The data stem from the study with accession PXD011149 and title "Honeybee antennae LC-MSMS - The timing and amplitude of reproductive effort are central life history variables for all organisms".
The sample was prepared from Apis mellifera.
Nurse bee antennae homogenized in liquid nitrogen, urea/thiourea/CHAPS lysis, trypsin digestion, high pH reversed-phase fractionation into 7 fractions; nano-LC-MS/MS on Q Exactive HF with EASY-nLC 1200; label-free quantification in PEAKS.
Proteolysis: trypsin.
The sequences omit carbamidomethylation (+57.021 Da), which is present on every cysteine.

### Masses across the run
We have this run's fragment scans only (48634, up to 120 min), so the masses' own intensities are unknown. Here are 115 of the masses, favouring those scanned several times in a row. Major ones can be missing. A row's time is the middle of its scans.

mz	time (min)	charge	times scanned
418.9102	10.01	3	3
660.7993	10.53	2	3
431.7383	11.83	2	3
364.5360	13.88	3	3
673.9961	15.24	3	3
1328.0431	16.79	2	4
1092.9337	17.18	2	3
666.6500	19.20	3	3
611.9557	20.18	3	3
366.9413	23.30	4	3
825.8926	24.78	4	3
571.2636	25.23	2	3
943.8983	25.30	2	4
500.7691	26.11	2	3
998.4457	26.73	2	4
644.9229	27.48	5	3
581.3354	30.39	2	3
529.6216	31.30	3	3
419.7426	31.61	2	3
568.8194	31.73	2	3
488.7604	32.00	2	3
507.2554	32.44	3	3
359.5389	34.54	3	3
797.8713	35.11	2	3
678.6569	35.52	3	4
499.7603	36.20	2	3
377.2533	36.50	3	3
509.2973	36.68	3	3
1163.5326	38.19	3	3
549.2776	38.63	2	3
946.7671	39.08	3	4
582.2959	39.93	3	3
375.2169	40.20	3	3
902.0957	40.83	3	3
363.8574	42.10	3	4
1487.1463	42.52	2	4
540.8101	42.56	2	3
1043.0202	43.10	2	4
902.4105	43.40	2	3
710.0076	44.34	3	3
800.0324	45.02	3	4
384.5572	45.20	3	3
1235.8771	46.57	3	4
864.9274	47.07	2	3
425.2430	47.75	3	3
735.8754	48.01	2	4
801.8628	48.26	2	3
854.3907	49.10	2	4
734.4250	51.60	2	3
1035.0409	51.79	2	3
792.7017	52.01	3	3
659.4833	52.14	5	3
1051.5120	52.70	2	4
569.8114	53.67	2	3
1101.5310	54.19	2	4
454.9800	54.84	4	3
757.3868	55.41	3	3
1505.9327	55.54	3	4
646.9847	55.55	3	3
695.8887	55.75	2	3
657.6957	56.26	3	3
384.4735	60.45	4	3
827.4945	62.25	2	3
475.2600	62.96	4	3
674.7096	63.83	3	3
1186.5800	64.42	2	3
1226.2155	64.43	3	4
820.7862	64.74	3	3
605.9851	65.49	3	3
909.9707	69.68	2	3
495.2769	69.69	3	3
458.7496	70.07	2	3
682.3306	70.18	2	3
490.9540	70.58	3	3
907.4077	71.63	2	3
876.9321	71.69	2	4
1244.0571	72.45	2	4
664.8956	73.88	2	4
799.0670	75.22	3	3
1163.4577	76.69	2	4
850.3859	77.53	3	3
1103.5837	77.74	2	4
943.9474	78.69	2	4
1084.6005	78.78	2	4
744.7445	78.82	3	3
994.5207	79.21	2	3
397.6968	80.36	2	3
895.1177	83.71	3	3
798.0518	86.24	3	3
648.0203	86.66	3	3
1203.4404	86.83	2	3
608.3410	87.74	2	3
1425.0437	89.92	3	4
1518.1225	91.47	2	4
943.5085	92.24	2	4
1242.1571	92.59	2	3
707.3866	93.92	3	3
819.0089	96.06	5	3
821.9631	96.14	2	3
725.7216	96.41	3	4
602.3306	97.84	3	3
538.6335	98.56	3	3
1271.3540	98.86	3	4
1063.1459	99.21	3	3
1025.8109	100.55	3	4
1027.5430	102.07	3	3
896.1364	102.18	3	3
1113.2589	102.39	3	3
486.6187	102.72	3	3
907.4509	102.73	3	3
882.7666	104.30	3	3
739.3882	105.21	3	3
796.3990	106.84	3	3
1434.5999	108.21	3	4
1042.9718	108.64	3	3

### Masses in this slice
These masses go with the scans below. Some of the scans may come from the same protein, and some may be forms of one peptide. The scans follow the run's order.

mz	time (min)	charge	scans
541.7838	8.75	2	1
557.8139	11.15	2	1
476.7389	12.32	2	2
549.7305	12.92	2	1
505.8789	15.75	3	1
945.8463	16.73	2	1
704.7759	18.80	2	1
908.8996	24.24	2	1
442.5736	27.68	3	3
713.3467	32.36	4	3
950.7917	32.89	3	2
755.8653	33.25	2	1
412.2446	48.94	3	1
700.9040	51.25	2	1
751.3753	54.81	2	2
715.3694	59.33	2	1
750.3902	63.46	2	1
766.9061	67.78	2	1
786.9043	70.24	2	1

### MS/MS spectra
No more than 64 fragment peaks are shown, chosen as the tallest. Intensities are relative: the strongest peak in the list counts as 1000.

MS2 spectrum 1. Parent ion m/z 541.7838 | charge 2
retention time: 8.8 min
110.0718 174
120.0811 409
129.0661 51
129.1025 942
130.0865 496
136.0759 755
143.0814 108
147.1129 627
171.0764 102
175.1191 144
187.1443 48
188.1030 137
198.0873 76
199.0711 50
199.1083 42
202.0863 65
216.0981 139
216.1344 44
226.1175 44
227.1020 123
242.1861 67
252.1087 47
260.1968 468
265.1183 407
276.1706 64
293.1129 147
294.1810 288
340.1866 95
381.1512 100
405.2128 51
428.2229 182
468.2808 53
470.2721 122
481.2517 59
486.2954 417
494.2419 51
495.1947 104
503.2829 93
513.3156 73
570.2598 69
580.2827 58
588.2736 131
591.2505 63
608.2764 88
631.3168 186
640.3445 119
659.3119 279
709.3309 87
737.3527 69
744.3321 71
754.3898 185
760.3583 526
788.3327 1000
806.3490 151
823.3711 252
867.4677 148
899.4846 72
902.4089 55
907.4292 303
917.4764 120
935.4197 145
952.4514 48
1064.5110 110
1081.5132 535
Peptide candidates:
1. NTLNHQDLK, 99%
Marked peaks: 147.1129 is y1, 260.1968 is y2, 503.2829 is y4, 640.3445 is y5, 754.3898 is y6, 867.4677 is y7, 216.0981 is b2, 580.2827 is b5, 823.3711 is b7, 129.1025 is y1-H2O, 130.0865 is y1-NH3, 242.1861 is y2-H2O, 737.3527 is y6-NH3, 198.0873 is b2-H2O, 199.0711 is b2-NH3, 806.3490 is b7-NH3, 188.1030 is a2, 381.1512 is internal-HQD, 495.1947 is internal-NHQD, 110.0718 is immonium H

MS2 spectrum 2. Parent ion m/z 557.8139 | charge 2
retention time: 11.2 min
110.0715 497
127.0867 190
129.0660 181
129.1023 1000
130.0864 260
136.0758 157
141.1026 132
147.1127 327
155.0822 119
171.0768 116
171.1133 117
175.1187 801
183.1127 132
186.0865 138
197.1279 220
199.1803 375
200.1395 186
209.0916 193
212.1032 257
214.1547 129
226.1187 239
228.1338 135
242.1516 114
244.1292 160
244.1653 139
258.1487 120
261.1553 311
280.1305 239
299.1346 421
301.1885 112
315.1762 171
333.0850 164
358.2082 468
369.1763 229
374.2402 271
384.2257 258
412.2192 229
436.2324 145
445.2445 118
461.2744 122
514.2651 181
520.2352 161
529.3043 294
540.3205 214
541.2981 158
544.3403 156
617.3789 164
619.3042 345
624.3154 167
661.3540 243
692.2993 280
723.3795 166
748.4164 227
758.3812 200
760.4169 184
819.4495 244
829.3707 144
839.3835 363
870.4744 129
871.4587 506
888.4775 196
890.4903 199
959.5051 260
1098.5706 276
Peptide candidates:
1. QTNQVAVINK, 80%
Marked peaks: 147.1127 is y1, 261.1553 is y2, 374.2402 is y3, 544.3403 is y5, 129.1023 is y1-H2O, 130.0864 is y1-NH3, 244.1292 is y2-NH3, 212.1032 is b2-H2O, 624.3154 is b6-H2O, 723.3795 is b7-H2O

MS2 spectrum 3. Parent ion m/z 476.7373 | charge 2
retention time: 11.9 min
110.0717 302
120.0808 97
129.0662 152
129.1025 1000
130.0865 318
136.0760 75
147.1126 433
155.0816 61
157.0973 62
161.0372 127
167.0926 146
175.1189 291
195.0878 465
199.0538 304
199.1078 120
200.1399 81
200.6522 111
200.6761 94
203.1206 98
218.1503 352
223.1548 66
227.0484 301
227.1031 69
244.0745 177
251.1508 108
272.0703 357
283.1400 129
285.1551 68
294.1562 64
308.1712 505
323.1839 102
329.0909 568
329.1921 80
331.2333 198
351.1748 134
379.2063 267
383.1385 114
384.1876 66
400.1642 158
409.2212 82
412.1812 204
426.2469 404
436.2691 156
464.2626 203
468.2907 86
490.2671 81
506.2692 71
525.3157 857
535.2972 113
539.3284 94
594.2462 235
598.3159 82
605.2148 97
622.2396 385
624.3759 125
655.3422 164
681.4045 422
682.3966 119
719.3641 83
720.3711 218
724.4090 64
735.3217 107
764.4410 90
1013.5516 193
Peptide candidates:
1. CQ(-17.03)GVGHIAK, 90%
Marked peaks: 147.1126 is y1, 218.1503 is y2, 331.2333 is y3, 468.2907 is y4, 525.3157 is y5, 624.3759 is y6, 681.4045 is y7, 272.0703 is b2, 329.0909 is b3, 622.2396 is b6, 735.3217 is b7, 129.1025 is y1-H2O, 130.0865 is y1-NH3, 200.1399 is y2-H2O, 605.2148 is b6-NH3, 244.0745 is a2, 594.2462 is a6, 294.1562 is internal-VGH, 308.1712 is internal-GHI, 351.1748 is internal-GVGH, 379.2063 is internal-GHIA, 110.0717 is immonium H

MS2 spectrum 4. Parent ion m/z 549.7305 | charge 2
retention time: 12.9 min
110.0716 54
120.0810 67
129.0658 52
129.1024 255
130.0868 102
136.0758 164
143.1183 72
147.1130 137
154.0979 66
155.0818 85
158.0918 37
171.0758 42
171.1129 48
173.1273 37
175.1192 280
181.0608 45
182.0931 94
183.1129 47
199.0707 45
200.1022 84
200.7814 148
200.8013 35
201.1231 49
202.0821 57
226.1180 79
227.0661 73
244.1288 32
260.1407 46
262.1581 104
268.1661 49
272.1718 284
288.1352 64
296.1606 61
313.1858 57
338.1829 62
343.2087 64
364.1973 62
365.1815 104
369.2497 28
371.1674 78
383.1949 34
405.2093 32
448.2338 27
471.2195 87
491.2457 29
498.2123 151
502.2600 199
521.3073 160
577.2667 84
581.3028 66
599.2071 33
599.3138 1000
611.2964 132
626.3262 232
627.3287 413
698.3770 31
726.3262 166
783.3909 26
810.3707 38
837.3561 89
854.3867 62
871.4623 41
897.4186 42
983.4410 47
Peptide candidates:
1. EDQDLCYR, 99%
Marked peaks: 175.1192 is y1, 338.1829 is y2, 498.2123 is y3, 611.2964 is y4, 726.3262 is y5, 854.3867 is y6, 158.0918 is y1-NH3, 837.3561 is y6-NH3, 227.0661 is b2-H2O, 136.0758 is immonium Y
Looks chimeric with: QAISVPPGGSGK/2 at m/z 549.30, with 147.1130 is y1, 200.1022 is b2, 313.1858 is b3, 405.2093 is y5, 502.2600 is y6, 599.3138 is y7

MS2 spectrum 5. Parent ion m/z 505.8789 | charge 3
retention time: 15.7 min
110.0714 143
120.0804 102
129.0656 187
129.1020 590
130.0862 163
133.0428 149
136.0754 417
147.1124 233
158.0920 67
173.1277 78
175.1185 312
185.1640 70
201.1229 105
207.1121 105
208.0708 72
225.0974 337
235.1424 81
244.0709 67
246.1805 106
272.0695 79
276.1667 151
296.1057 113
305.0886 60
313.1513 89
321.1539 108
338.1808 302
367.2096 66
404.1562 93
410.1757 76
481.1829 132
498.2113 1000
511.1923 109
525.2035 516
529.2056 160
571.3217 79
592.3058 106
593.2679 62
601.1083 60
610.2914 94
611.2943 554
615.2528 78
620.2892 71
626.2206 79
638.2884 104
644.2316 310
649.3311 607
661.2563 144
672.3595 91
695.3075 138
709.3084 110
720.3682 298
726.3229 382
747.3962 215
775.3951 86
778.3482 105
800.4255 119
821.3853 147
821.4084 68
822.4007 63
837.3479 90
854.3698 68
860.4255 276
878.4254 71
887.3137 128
Against scan 4, this peptide measures about 417.17 Da heavier. Recurring here: scan 4's y1, y2, y3, y4 and y5.
Peptide candidates:
1. ECKEDQDLCYR, 99%
Marked peaks: 175.1185 is y1, 338.1808 is y2, 498.2113 is y3, 611.2943 is y4, 726.3229 is y5, 158.0920 is y1-NH3, 321.1539 is y2-NH3, 481.1829 is y3-NH3, 837.3479 is y6-NH3, 272.0695 is b2-H2O, 529.2056 is b4-H2O, 644.2316 is b5-H2O, 887.3137 is b7-H2O, 133.0428 is immonium C(cam), 136.0754 is immonium Y
Looks chimeric with: SHGQDLGTAGSCVVK/3 at m/z 505.91, with 147.1124 is y1, 225.0974 is b2, 246.1805 is y2, 410.1757 is b4, 525.2035 is b5, 592.3058 is y5, 638.2884 is b6, 649.3311 is y6, 695.3075 is b7, 720.3682 is y7

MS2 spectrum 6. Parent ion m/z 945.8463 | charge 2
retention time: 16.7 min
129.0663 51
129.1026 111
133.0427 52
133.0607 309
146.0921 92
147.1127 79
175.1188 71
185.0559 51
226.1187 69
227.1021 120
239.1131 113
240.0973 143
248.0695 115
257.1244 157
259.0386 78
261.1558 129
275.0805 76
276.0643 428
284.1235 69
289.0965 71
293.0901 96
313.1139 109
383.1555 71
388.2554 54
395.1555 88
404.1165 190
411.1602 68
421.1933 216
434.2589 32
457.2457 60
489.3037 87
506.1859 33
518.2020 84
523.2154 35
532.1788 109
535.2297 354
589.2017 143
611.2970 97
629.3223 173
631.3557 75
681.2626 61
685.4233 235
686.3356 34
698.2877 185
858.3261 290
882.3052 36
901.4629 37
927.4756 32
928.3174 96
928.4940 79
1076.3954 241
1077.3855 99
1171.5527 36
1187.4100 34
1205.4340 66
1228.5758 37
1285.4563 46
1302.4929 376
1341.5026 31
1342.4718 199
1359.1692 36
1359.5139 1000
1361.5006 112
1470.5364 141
Peptide candidates:
1. DCQQGPEMSCYNCNK, 99%
Marked peaks: 147.1127 is y1, 261.1558 is y2, 421.1933 is y3, 535.2297 is y4, 698.2877 is y5, 858.3261 is y6, 1076.3954 is y8, 1205.4340 is y9, 1302.4929 is y10, 1359.5139 is y11, 276.0643 is b2, 404.1165 is b3, 532.1788 is b4, 589.2017 is b5, 129.1026 is y1-H2O, 518.2020 is y4-NH3, 681.2626 is y5-NH3, 1187.4100 is y9-H2O, 1285.4563 is y10-NH3, 1341.5026 is y11-H2O, 1342.4718 is y11-NH3, 928.3174 is b8-H2O, 248.0695 is a2, 227.1021 is internal-PE, 257.1244 is internal-QQ, 275.0805 is internal-NC, 284.1235 is internal-GPE, 289.0965 is internal-CQ, 133.0427 is immonium C(cam)

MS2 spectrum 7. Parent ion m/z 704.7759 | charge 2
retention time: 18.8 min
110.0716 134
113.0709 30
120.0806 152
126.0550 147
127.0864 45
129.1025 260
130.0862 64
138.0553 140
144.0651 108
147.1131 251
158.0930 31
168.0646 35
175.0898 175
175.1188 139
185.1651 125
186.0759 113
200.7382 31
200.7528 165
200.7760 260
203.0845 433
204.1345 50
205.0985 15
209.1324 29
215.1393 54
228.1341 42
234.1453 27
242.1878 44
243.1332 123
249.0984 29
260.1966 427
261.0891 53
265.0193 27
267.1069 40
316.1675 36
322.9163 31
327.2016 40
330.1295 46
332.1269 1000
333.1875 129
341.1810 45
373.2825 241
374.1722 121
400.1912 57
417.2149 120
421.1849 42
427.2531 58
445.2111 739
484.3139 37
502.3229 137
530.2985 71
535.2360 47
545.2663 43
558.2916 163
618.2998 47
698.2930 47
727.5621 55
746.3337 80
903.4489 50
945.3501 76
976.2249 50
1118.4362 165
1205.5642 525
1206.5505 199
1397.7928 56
Peptide candidates:
1. FGMQSCYNCNK, 90%
Marked peaks: 147.1131 is y1, 421.1849 is y3, 535.2360 is y4, 698.2930 is y5, 945.3501 is y7, 205.0985 is b2, 129.1025 is y1-H2O, 130.0862 is y1-NH3, 120.0806 is immonium F

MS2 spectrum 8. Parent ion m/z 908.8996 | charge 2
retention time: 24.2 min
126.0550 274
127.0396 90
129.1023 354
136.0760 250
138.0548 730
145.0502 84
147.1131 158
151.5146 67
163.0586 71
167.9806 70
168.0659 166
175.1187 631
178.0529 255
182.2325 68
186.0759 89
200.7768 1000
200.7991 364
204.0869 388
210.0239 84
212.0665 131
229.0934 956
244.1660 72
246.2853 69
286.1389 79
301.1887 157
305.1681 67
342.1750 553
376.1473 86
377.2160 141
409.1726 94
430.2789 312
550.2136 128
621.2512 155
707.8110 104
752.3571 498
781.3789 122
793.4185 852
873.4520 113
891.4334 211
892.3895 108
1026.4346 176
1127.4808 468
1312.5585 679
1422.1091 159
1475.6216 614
Peptide candidates:
1. NNLYGQTCNPYDTTR, 99%
Marked peaks: 175.1187 is y1, 377.2160 is y3, 752.3571 is y6, 1026.4346 is y8, 1127.4808 is y9, 1312.5585 is y11, 1475.6216 is y12, 229.0934 is b2, 342.1750 is b3, 212.0665 is b2-NH3, 376.1473 is internal-PYD, 136.0760 is immonium Y

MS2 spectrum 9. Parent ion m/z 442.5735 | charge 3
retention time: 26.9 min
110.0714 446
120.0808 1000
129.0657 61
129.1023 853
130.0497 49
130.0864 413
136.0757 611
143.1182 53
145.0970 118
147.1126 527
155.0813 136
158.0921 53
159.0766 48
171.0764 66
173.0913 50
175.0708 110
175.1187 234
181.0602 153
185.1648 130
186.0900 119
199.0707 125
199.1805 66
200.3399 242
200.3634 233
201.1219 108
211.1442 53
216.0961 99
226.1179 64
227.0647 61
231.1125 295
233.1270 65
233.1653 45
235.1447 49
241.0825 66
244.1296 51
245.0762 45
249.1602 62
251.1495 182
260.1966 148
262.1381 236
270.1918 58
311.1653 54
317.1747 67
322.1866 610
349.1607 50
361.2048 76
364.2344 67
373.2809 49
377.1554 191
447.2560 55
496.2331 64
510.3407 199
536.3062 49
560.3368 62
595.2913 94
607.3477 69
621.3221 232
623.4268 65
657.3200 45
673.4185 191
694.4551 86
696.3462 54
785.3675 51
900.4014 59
Peptide candidates:
1. SQEDATAIHLIK, 99%
Marked peaks: 147.1126 is y1, 260.1966 is y2, 373.2809 is y3, 510.3407 is y4, 623.4268 is y5, 694.4551 is y6, 216.0961 is b2, 129.1023 is y1-H2O, 130.0864 is y1-NH3, 199.0707 is b2-NH3, 226.1179 is internal-ATA-H2O, 244.1296 is internal-ATA, 322.1866 is internal-AIH, 364.2344 is internal-IHL, 110.0714 is immonium H

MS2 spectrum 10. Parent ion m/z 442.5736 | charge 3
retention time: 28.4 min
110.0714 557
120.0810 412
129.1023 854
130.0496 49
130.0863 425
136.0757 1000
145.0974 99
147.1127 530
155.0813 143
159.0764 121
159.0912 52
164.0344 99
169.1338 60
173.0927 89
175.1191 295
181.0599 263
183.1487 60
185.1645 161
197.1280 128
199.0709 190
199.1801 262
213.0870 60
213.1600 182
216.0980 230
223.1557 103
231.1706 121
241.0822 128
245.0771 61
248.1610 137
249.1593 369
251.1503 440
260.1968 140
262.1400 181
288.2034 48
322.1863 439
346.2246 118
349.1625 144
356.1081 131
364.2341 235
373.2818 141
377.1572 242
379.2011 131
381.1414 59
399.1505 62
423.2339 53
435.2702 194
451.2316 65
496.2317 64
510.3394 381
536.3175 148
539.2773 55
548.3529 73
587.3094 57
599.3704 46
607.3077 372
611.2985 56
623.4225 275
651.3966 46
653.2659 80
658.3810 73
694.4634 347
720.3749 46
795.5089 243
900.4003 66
The same precursor as scan 9. Recurring here: scan 9's b2, y1, y2, y3, y4, y5 and y6.
Peptide candidates:
1. SQEDATAIHLIK, 99%
Marked peaks: 147.1127 is y1, 260.1968 is y2, 373.2818 is y3, 510.3394 is y4, 623.4225 is y5, 694.4634 is y6, 795.5089 is y7, 216.0980 is b2, 129.1023 is y1-H2O, 130.0863 is y1-NH3, 199.0709 is b2-NH3, 322.1863 is internal-AIH, 364.2341 is internal-IHL, 423.2339 is internal-TAIH, 435.2702 is internal-AIHL, 110.0714 is immonium H

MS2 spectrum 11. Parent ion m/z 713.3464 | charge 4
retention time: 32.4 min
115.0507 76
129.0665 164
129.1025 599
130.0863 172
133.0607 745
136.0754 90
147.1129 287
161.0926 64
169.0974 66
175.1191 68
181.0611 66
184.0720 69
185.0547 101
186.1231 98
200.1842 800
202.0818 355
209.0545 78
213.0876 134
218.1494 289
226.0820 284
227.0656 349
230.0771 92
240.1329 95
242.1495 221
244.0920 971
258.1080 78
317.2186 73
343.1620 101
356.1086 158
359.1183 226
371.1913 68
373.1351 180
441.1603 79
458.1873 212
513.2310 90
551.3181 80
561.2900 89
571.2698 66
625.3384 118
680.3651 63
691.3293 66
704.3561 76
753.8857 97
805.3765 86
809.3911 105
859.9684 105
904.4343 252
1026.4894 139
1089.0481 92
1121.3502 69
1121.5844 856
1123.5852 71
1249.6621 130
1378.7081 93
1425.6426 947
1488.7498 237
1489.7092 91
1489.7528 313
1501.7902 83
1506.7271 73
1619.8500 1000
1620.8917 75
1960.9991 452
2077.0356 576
Peptide candidates:
1. DQETSNVDNEVIQEKPSKEEYAVAK, 99%
Marked peaks: 147.1129 is y1, 218.1494 is y2, 317.2186 is y3, 551.3181 is y5, 680.3651 is y6, 809.3911 is y7, 1121.5844 is y10, 561.2900 is y10^2+, 1249.6621 is y11, 625.3384 is y11^2+, 1378.7081 is y12, 753.8857 is y13^2+, 1619.8500 is y14, 859.9684 is y15^2+, 2077.0356 is y18, 244.0920 is b2, 373.1351 is b3, 129.1025 is y1-H2O, 130.0863 is y1-NH3, 1488.7498 is y13-H2O, 1489.7528 is y13-NH3, 226.0820 is b2-H2O, 227.0656 is b2-NH3, 356.1086 is b3-NH3, 184.0720 is internal-SN-H2O, 202.0818 is internal-SN, 230.0771 is internal-DN, 242.1495 is internal-IQ, 258.1080 is internal-QE, 343.1620 is internal-NEV, 359.1183 is internal-DNE, 371.1913 is internal-IQE, 458.1873 is internal-VDNE, 571.2698 is internal-PSKEE, 136.0754 is immonium Y

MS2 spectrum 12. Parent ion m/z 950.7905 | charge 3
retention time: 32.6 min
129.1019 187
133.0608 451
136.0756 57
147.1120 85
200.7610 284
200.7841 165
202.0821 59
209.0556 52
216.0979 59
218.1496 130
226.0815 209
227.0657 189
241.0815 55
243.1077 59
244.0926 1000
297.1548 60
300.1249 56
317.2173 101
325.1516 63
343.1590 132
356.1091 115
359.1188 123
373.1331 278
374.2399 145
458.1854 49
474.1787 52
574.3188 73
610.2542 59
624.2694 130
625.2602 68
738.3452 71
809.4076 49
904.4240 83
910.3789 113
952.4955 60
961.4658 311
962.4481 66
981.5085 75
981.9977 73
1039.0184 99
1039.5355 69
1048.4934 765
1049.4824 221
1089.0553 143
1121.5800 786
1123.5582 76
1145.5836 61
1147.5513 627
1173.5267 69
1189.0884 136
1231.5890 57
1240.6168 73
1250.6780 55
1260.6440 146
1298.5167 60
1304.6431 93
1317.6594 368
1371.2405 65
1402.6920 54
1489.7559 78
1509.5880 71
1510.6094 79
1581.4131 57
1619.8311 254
Same neutral mass as scan 11, in a different charge state and at about the same time. Shared peaks include that scan's b2, b3, y1, y2, y3, y7 and y10.
Peptide candidates:
1. DQETSNVDNEVIQEKPSKEEYAVAK, 90%
Marked peaks: 147.1120 is y1, 218.1496 is y2, 317.2173 is y3, 809.4076 is y7, 1121.5800 is y10, 981.5085 is y17^2+, 1039.0184 is y18^2+, 1145.5836 is y20^2+, 1189.0884 is y21^2+, 244.0926 is b2, 373.1331 is b3, 474.1787 is b4, 129.1019 is y1-H2O, 1489.7559 is y13-NH3, 226.0815 is b2-H2O, 227.0657 is b2-NH3, 356.1091 is b3-NH3, 216.0979 is a2, 325.1516 is internal-NEV-H2O, 343.1590 is internal-NEV, 359.1188 is internal-DNE, 458.1854 is internal-VDNE, 136.0756 is immonium Y

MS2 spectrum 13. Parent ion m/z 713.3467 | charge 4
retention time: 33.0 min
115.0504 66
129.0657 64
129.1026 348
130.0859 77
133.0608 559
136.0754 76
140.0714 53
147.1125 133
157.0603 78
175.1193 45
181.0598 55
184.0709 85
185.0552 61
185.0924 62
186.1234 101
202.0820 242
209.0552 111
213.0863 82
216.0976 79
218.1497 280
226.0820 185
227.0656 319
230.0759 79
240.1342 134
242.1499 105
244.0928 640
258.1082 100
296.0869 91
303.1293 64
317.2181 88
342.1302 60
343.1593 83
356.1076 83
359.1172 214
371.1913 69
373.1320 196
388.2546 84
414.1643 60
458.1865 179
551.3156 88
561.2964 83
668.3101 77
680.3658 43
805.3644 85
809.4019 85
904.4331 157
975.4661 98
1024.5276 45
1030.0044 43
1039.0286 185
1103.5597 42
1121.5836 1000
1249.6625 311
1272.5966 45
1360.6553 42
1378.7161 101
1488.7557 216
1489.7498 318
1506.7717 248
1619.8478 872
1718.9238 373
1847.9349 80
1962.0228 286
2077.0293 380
Same precursor as scan 11. Shared peaks include that scan's y6, y7, y10, y10^2+, y11, y12, y14 and y18.
Peptide candidates:
1. DQETSNVDNEVIQEKPSKEEYAVAK, 99%
Marked peaks: 147.1125 is y1, 218.1497 is y2, 317.2181 is y3, 388.2546 is y4, 551.3156 is y5, 680.3658 is y6, 809.4019 is y7, 1024.5276 is y9, 1121.5836 is y10, 561.2964 is y10^2+, 1249.6625 is y11, 1378.7161 is y12, 1506.7717 is y13, 1619.8478 is y14, 1718.9238 is y15, 1962.0228 is y17, 2077.0293 is y18, 1039.0286 is y18^2+, 244.0928 is b2, 373.1320 is b3, 129.1026 is y1-H2O, 130.0859 is y1-NH3, 1103.5597 is y10-H2O, 1488.7557 is y13-H2O, 1489.7498 is y13-NH3, 1030.0044 is y18-H2O^2+, 226.0820 is b2-H2O, 227.0656 is b2-NH3, 356.1076 is b3-NH3, 216.0976 is a2, 184.0709 is internal-SN-H2O, 185.0924 is internal-PS, 202.0820 is internal-SN, 230.0759 is internal-DN, 242.1499 is internal-IQ, 258.1082 is internal-QE, 303.1293 is internal-TSN, 343.1593 is internal-NEV, 359.1172 is internal-DNE, 371.1913 is internal-IQE, 458.1865 is internal-VDNE, 136.0754 is immonium Y

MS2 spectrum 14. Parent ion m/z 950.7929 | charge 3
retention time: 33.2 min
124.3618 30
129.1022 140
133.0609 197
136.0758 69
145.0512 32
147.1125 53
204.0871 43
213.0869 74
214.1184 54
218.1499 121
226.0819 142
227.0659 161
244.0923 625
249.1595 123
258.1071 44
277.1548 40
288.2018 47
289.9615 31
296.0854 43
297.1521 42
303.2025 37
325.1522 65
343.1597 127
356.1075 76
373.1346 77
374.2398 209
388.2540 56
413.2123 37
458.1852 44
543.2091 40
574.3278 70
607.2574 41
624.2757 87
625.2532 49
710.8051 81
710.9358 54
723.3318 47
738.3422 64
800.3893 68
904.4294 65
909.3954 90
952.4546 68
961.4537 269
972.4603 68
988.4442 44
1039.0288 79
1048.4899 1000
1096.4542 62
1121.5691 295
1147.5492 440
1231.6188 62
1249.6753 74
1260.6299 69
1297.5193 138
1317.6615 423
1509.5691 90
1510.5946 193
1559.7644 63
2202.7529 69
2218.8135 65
Same neutral mass as scan 11, at another charge. Recurring here: that scan's b2, b3, y1, y2 and y11.
Peptide candidates:
1. DQETSNVDNEVIQEKPSKEEYAVAK, 90%
Marked peaks: 147.1125 is y1, 218.1499 is y2, 388.2540 is y4, 1249.6753 is y11, 1039.0288 is y18^2+, 244.0923 is b2, 373.1346 is b3, 129.1022 is y1-H2O, 226.0819 is b2-H2O, 227.0659 is b2-NH3, 356.1075 is b3-NH3, 543.2091 is b5-H2O, 325.1522 is internal-NEV-H2O, 343.1597 is internal-NEV, 458.1852 is internal-VDNE, 136.0758 is immonium Y

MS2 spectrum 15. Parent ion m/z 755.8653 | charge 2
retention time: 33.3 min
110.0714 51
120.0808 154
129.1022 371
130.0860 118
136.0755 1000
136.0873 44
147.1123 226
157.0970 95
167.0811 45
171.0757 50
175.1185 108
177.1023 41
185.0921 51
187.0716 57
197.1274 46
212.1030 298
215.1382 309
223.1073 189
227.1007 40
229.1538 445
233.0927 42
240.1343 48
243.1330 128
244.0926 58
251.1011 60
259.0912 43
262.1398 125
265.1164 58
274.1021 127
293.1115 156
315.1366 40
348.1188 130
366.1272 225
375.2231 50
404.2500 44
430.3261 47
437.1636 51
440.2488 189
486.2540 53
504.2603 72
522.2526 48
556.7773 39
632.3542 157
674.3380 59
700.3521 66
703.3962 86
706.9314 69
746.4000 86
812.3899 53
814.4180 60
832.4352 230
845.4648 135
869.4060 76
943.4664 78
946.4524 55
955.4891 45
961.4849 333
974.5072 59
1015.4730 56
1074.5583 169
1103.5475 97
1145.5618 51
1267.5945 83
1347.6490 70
Peptide candidates:
1. YSDALEEAKEIDK, 99%
Marked peaks: 147.1123 is y1, 262.1398 is y2, 375.2231 is y3, 504.2603 is y4, 632.3542 is y5, 703.3962 is y6, 832.4352 is y7, 961.4849 is y8, 1074.5583 is y9, 1347.6490 is y12, 674.3380 is y12^2+, 251.1011 is b2, 366.1272 is b3, 437.1636 is b4, 129.1022 is y1-H2O, 130.0860 is y1-NH3, 486.2540 is y4-H2O, 814.4180 is y7-H2O, 943.4664 is y8-H2O, 233.0927 is b2-H2O, 348.1188 is b3-H2O, 223.1073 is a2, 187.0716 is internal-DA, 215.1382 is internal-LE-CO, 243.1330 is internal-LE, 259.0912 is internal-EE, 274.1021 is internal-SDA, 136.0755 is immonium Y

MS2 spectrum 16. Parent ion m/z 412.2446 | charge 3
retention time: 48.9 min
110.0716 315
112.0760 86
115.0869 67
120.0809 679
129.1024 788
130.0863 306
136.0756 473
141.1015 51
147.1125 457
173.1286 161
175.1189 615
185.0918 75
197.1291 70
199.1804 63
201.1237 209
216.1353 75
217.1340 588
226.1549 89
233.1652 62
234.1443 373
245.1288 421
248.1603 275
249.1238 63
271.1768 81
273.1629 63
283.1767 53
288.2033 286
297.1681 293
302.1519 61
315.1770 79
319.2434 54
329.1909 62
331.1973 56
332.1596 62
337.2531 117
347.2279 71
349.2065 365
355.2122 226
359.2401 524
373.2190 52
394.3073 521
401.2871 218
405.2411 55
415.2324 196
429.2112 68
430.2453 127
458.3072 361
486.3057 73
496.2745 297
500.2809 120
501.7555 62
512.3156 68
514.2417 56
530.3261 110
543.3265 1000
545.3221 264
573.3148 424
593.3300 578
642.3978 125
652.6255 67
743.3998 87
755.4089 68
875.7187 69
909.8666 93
Peptide candidates:
1. KPFLGVPFTTK, 99%
Marked peaks: 147.1125 is y1, 248.1603 is y2, 349.2065 is y3, 496.2745 is y4, 593.3300 is y5, 297.1681 is y5^2+, 226.1549 is b2, 373.2190 is b3, 486.3057 is b4, 543.3265 is b5, 642.3978 is b6, 129.1024 is y1-H2O, 130.0863 is y1-NH3, 331.1973 is y3-H2O, 355.2122 is b3-H2O, 415.2324 is internal-PFLG, 120.0809 is immonium F

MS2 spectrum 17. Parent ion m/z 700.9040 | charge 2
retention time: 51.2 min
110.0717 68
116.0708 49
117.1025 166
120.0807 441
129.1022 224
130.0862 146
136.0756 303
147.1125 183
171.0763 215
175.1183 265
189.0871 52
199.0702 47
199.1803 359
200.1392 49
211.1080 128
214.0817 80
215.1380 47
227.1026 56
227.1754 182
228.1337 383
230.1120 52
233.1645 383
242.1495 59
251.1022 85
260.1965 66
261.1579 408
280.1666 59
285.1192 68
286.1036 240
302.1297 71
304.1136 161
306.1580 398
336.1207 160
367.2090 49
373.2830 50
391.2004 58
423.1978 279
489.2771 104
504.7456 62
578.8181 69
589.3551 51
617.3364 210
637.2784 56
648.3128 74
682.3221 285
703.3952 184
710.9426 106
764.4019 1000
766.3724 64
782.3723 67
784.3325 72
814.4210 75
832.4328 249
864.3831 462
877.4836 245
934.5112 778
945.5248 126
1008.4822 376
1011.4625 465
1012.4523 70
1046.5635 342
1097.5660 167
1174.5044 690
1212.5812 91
Peptide candidates:
1. LLQTLENTDLIK, 99%
Marked peaks: 147.1125 is y1, 260.1965 is y2, 373.2830 is y3, 589.3551 is y5, 703.3952 is y6, 832.4328 is y7, 945.5248 is y8, 1046.5635 is y9, 227.1754 is b2, 129.1022 is y1-H2O, 130.0862 is y1-NH3, 814.4210 is y7-H2O, 578.8181 is y10-H2O^2+, 199.1803 is a2

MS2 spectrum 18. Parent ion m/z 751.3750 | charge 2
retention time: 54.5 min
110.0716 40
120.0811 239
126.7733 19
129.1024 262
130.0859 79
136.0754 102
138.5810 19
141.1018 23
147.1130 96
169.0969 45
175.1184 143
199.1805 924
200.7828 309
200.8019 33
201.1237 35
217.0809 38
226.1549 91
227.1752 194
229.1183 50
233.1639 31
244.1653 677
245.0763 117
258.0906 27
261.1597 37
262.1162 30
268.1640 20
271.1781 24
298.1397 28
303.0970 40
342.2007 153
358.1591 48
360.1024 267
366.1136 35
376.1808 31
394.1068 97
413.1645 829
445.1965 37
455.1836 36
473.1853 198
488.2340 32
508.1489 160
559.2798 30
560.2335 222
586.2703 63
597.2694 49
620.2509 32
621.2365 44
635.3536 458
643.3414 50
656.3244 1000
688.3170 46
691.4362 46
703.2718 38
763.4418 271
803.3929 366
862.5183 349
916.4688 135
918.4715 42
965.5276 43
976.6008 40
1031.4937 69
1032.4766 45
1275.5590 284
Peptide candidates:
1. LIDEDLFPAEDPK, 99%
Marked peaks: 147.1130 is y1, 244.1653 is y2, 488.2340 is y4, 559.2798 is y5, 656.3244 is y6, 803.3929 is y7, 916.4688 is y8, 1031.4937 is y9, 1275.5590 is y11, 227.1752 is b2, 342.2007 is b3, 586.2703 is b5, 129.1024 is y1-H2O, 130.0859 is y1-NH3, 226.1549 is y2-H2O, 199.1805 is a2, 141.1018 is internal-PA-CO, 169.0969 is internal-PA, 201.1237 is internal-ID-CO, 217.0809 is internal-DE-CO, 229.1183 is internal-ID, 233.1639 is internal-LF-CO, 245.0763 is internal-DE, 261.1597 is internal-LF, 298.1397 is internal-PAE, 358.1591 is internal-IDE, 360.1024 is internal-DED, 413.1645 is internal-PAED, 473.1853 is internal-IDED, 120.0811 is immonium F

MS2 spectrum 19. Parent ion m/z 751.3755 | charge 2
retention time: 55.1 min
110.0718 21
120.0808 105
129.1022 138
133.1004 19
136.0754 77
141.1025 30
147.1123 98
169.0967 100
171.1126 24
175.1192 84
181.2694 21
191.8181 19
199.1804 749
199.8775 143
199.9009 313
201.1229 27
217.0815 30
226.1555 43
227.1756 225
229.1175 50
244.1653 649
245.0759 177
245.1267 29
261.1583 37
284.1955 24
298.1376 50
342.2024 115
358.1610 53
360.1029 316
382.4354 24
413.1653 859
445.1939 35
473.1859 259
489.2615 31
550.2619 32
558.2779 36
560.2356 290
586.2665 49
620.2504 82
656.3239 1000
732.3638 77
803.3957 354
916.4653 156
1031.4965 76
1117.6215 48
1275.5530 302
Same precursor as scan 18. Recurring here: scan 18's b5, y1, y2, y6, y7, y8, y9 and y11.
Peptide candidates:
1. LIDEDLFPAEDPK, 99%
Marked peaks: 147.1123 is y1, 244.1653 is y2, 656.3239 is y6, 803.3957 is y7, 916.4653 is y8, 1031.4965 is y9, 1275.5530 is y11, 227.1756 is b2, 342.2024 is b3, 586.2665 is b5, 129.1022 is y1-H2O, 226.1555 is y2-H2O, 199.1804 is a2, 558.2779 is a5, 141.1025 is internal-PA-CO, 169.0967 is internal-PA, 201.1229 is internal-ID-CO, 217.0815 is internal-DE-CO, 229.1175 is internal-ID, 245.0759 is internal-DE, 245.1267 is internal-FP, 261.1583 is internal-LF, 298.1376 is internal-PAE, 358.1610 is internal-IDE, 360.1029 is internal-DED, 413.1653 is internal-PAED, 473.1859 is internal-IDED, 120.0808 is immonium F

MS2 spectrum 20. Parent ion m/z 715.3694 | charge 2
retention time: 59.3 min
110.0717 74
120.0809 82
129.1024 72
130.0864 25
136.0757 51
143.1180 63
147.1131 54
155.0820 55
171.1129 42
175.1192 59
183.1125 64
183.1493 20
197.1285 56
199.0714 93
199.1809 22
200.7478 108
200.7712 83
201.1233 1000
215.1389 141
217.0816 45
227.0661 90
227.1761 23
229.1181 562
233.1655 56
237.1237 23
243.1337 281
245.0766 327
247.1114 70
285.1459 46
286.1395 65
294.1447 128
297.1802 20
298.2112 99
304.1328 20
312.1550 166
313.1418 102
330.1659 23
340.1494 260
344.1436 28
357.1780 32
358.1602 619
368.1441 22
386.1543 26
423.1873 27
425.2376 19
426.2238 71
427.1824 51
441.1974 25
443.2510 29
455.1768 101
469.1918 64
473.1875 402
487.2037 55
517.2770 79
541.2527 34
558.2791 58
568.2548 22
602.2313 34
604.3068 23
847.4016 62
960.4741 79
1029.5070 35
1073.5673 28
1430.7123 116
Peptide candidates:
1. AVDALLENSPWSK, 90%
Marked peaks: 147.1131 is y1, 517.2770 is y4, 604.3068 is y5, 847.4016 is y7, 960.4741 is y8, 1073.5673 is y9, 171.1129 is b2, 286.1395 is b3, 357.1780 is b4, 129.1024 is y1-H2O, 130.0864 is y1-NH3, 143.1180 is a2

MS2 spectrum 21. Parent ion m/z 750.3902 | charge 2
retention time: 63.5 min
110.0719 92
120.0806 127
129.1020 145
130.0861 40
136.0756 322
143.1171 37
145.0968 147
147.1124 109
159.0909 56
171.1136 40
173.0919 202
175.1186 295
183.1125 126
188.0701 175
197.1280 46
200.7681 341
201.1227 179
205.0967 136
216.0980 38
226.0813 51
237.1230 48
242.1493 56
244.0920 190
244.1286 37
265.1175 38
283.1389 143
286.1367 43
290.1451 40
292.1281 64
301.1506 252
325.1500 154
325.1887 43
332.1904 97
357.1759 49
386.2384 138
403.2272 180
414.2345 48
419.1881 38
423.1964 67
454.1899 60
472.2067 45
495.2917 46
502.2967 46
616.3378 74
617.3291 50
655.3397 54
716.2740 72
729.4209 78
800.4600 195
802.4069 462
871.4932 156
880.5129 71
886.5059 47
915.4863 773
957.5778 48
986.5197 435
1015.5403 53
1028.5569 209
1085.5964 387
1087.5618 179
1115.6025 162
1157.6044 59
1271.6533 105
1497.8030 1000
Peptide candidates:
1. EVNEIINAVVEDR, 99%
Marked peaks: 175.1186 is y1, 290.1451 is y2, 419.1881 is y3, 617.3291 is y5, 802.4069 is y7, 915.4863 is y8, 1028.5569 is y9, 1157.6044 is y10, 1271.6533 is y11, 472.2067 is b4, 325.1500 is b3-H2O, 454.1899 is b4-H2O, 201.1227 is a2, 357.1759 is internal-NEI
Looks chimeric with: TAAGIVDAALNVAGQK/2 at m/z 749.92, with 147.1124 is y1, 173.0919 is b2, 244.1286 is b3, 301.1506 is b4, 332.1904 is y3, 403.2272 is y4, 414.2345 is b5, 502.2967 is y5, 616.3378 is y6, 729.4209 is y7, 800.4600 is y8, 871.4932 is y9, 986.5197 is y10, 1085.5964 is y11

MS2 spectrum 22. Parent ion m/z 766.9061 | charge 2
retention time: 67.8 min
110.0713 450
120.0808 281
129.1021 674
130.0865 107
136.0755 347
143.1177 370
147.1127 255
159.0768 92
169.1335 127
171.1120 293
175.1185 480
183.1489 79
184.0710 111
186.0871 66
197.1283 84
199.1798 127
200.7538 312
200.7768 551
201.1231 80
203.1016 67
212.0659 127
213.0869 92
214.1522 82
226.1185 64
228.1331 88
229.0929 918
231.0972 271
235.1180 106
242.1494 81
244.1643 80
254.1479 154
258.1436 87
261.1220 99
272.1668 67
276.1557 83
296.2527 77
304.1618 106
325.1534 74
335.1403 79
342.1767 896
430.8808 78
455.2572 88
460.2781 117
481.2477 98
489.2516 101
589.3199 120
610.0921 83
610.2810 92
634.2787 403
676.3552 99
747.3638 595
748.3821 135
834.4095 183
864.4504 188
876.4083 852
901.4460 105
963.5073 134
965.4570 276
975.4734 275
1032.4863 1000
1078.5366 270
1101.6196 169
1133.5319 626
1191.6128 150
Peptide candidates:
1. NNLILMSASELAEK, 99%
Marked peaks: 147.1127 is y1, 276.1557 is y2, 460.2781 is y4, 589.3199 is y5, 676.3552 is y6, 834.4095 is y8, 965.4570 is y9, 1078.5366 is y10, 1191.6128 is y11, 229.0929 is b2, 342.1767 is b3, 455.2572 is b4, 129.1021 is y1-H2O, 130.0865 is y1-NH3, 258.1436 is y2-H2O, 212.0659 is b2-NH3, 325.1534 is b3-NH3

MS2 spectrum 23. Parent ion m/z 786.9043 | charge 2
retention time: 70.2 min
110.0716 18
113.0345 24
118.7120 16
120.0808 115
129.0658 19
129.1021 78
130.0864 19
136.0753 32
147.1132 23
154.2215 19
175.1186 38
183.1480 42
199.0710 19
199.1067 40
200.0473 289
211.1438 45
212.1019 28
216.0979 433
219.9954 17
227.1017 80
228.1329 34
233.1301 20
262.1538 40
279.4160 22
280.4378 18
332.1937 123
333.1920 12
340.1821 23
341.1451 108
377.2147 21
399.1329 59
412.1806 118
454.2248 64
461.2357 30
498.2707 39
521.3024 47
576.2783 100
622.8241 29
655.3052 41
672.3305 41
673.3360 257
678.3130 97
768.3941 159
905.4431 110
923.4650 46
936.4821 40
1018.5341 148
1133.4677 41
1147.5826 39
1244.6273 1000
Peptide candidates:
1. TNIPELNLWTESR, 99%
Marked peaks: 175.1186 is y1, 262.1538 is y2, 678.3130 is y5, 905.4431 is y7, 1018.5341 is y8, 1147.5826 is y9, 1244.6273 is y10, 622.8241 is y10^2+, 216.0979 is b2, 199.0710 is b2-NH3, 183.1480 is internal-IP-CO, 199.1067 is internal-PE-CO, 211.1438 is internal-IP, 227.1017 is internal-PE, 228.1329 is internal-NI

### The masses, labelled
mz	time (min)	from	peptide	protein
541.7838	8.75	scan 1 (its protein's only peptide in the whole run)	NTLNHQDLK	2-methoxy-6-polyprenyl-1,4-benzoquinol methylase, mitochondrial (A0A7M7TFL4) (rests on one peptide)
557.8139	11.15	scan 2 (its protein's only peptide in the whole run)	QTNQVAVINK (uncertain)	Aminoacyl tRNA synthase complex-interacting multifunctional protein 2 isoform X1 (A0A7M7R5T1), if the peptide is right (rests on one peptide)
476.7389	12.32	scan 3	CQ(-17.03)GVGHIAK	CCHC-type zinc finger protein CG3800 (A0A7M7FYJ8)
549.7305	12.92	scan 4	EDQDLCYR	CCHC-type zinc finger protein CG3800 (A0A7M7FYJ8)
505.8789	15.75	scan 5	ECKEDQDLCYR	CCHC-type zinc finger protein CG3800 (A0A7M7FYJ8)
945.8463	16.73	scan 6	DCQQGPEMSCYNCNK	CCHC-type zinc finger protein CG3800 (A0A7M7FYJ8)
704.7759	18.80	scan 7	FGMQSCYNCNK	CCHC-type zinc finger protein CG3800 (A0A7M7FYJ8)
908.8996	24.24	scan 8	NNLYGQTCNPYDTTR	Fatty-acid amide hydrolase 2-A isoform X1 (A0A7M7L4K3)
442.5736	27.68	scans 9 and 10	SQEDATAIHLIK	Fatty-acid amide hydrolase 2-A isoform X1 (A0A7M7L4K3)
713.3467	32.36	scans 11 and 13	DQETSNVDNEVIQEKPSKEEYAVAK	Translocation protein SEC62 (A0A7M7GX04)
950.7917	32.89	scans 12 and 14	DQETSNVDNEVIQEKPSKEEYAVAK	Translocation protein SEC62 (A0A7M7GX04)
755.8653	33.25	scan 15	YSDALEEAKEIDK	Fatty-acid amide hydrolase 2-A isoform X1 (A0A7M7L4K3)
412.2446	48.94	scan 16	KPFLGVPFTTK	Fatty-acid amide hydrolase 2-A isoform X1 (A0A7M7L4K3)
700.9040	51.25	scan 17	LLQTLENTDLIK	Fatty-acid amide hydrolase 2-A isoform X1 (A0A7M7L4K3)
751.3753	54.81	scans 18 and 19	LIDEDLFPAEDPK	Fatty-acid amide hydrolase 2-A isoform X1 (A0A7M7L4K3)
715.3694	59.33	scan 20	AVDALLENSPWSK	Translocation protein SEC62 (A0A7M7GX04)
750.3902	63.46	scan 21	EVNEIINAVVEDR	Fatty-acid amide hydrolase 2-A isoform X1 (A0A7M7L4K3)
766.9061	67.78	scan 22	NNLILMSASELAEK	Fatty-acid amide hydrolase 2-A isoform X1 (A0A7M7L4K3)
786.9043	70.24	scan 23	TNIPELNLWTESR	Fatty-acid amide hydrolase 2-A isoform X1 (A0A7M7L4K3)

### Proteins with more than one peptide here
- Scans 3, 4, 5, 6 and 7: 5 peptides of CCHC-type zinc finger protein CG3800 (725076, A0A7M7FYJ8). These scans cover residues 58-92 and 110-120 of its 155 residues.
- Scans 8, 9, 10, 15, 16, 17, 18, 19, 21, 22 and 23: 9 peptides of Fatty-acid amide hydrolase 2-A isoform X1 (LOC727271, A0A7M7L4K3). These scans cover residues 72-85, 106-143, 146-156, 178-189, 199-226 and 429-441 of its 545 residues.
- Scans 11, 12, 13, 14 and 20: 2 peptides of Translocation protein SEC62 (410916, A0A7M7GX04). These scans cover residues 12-36 and 63-75 of its 364 residues.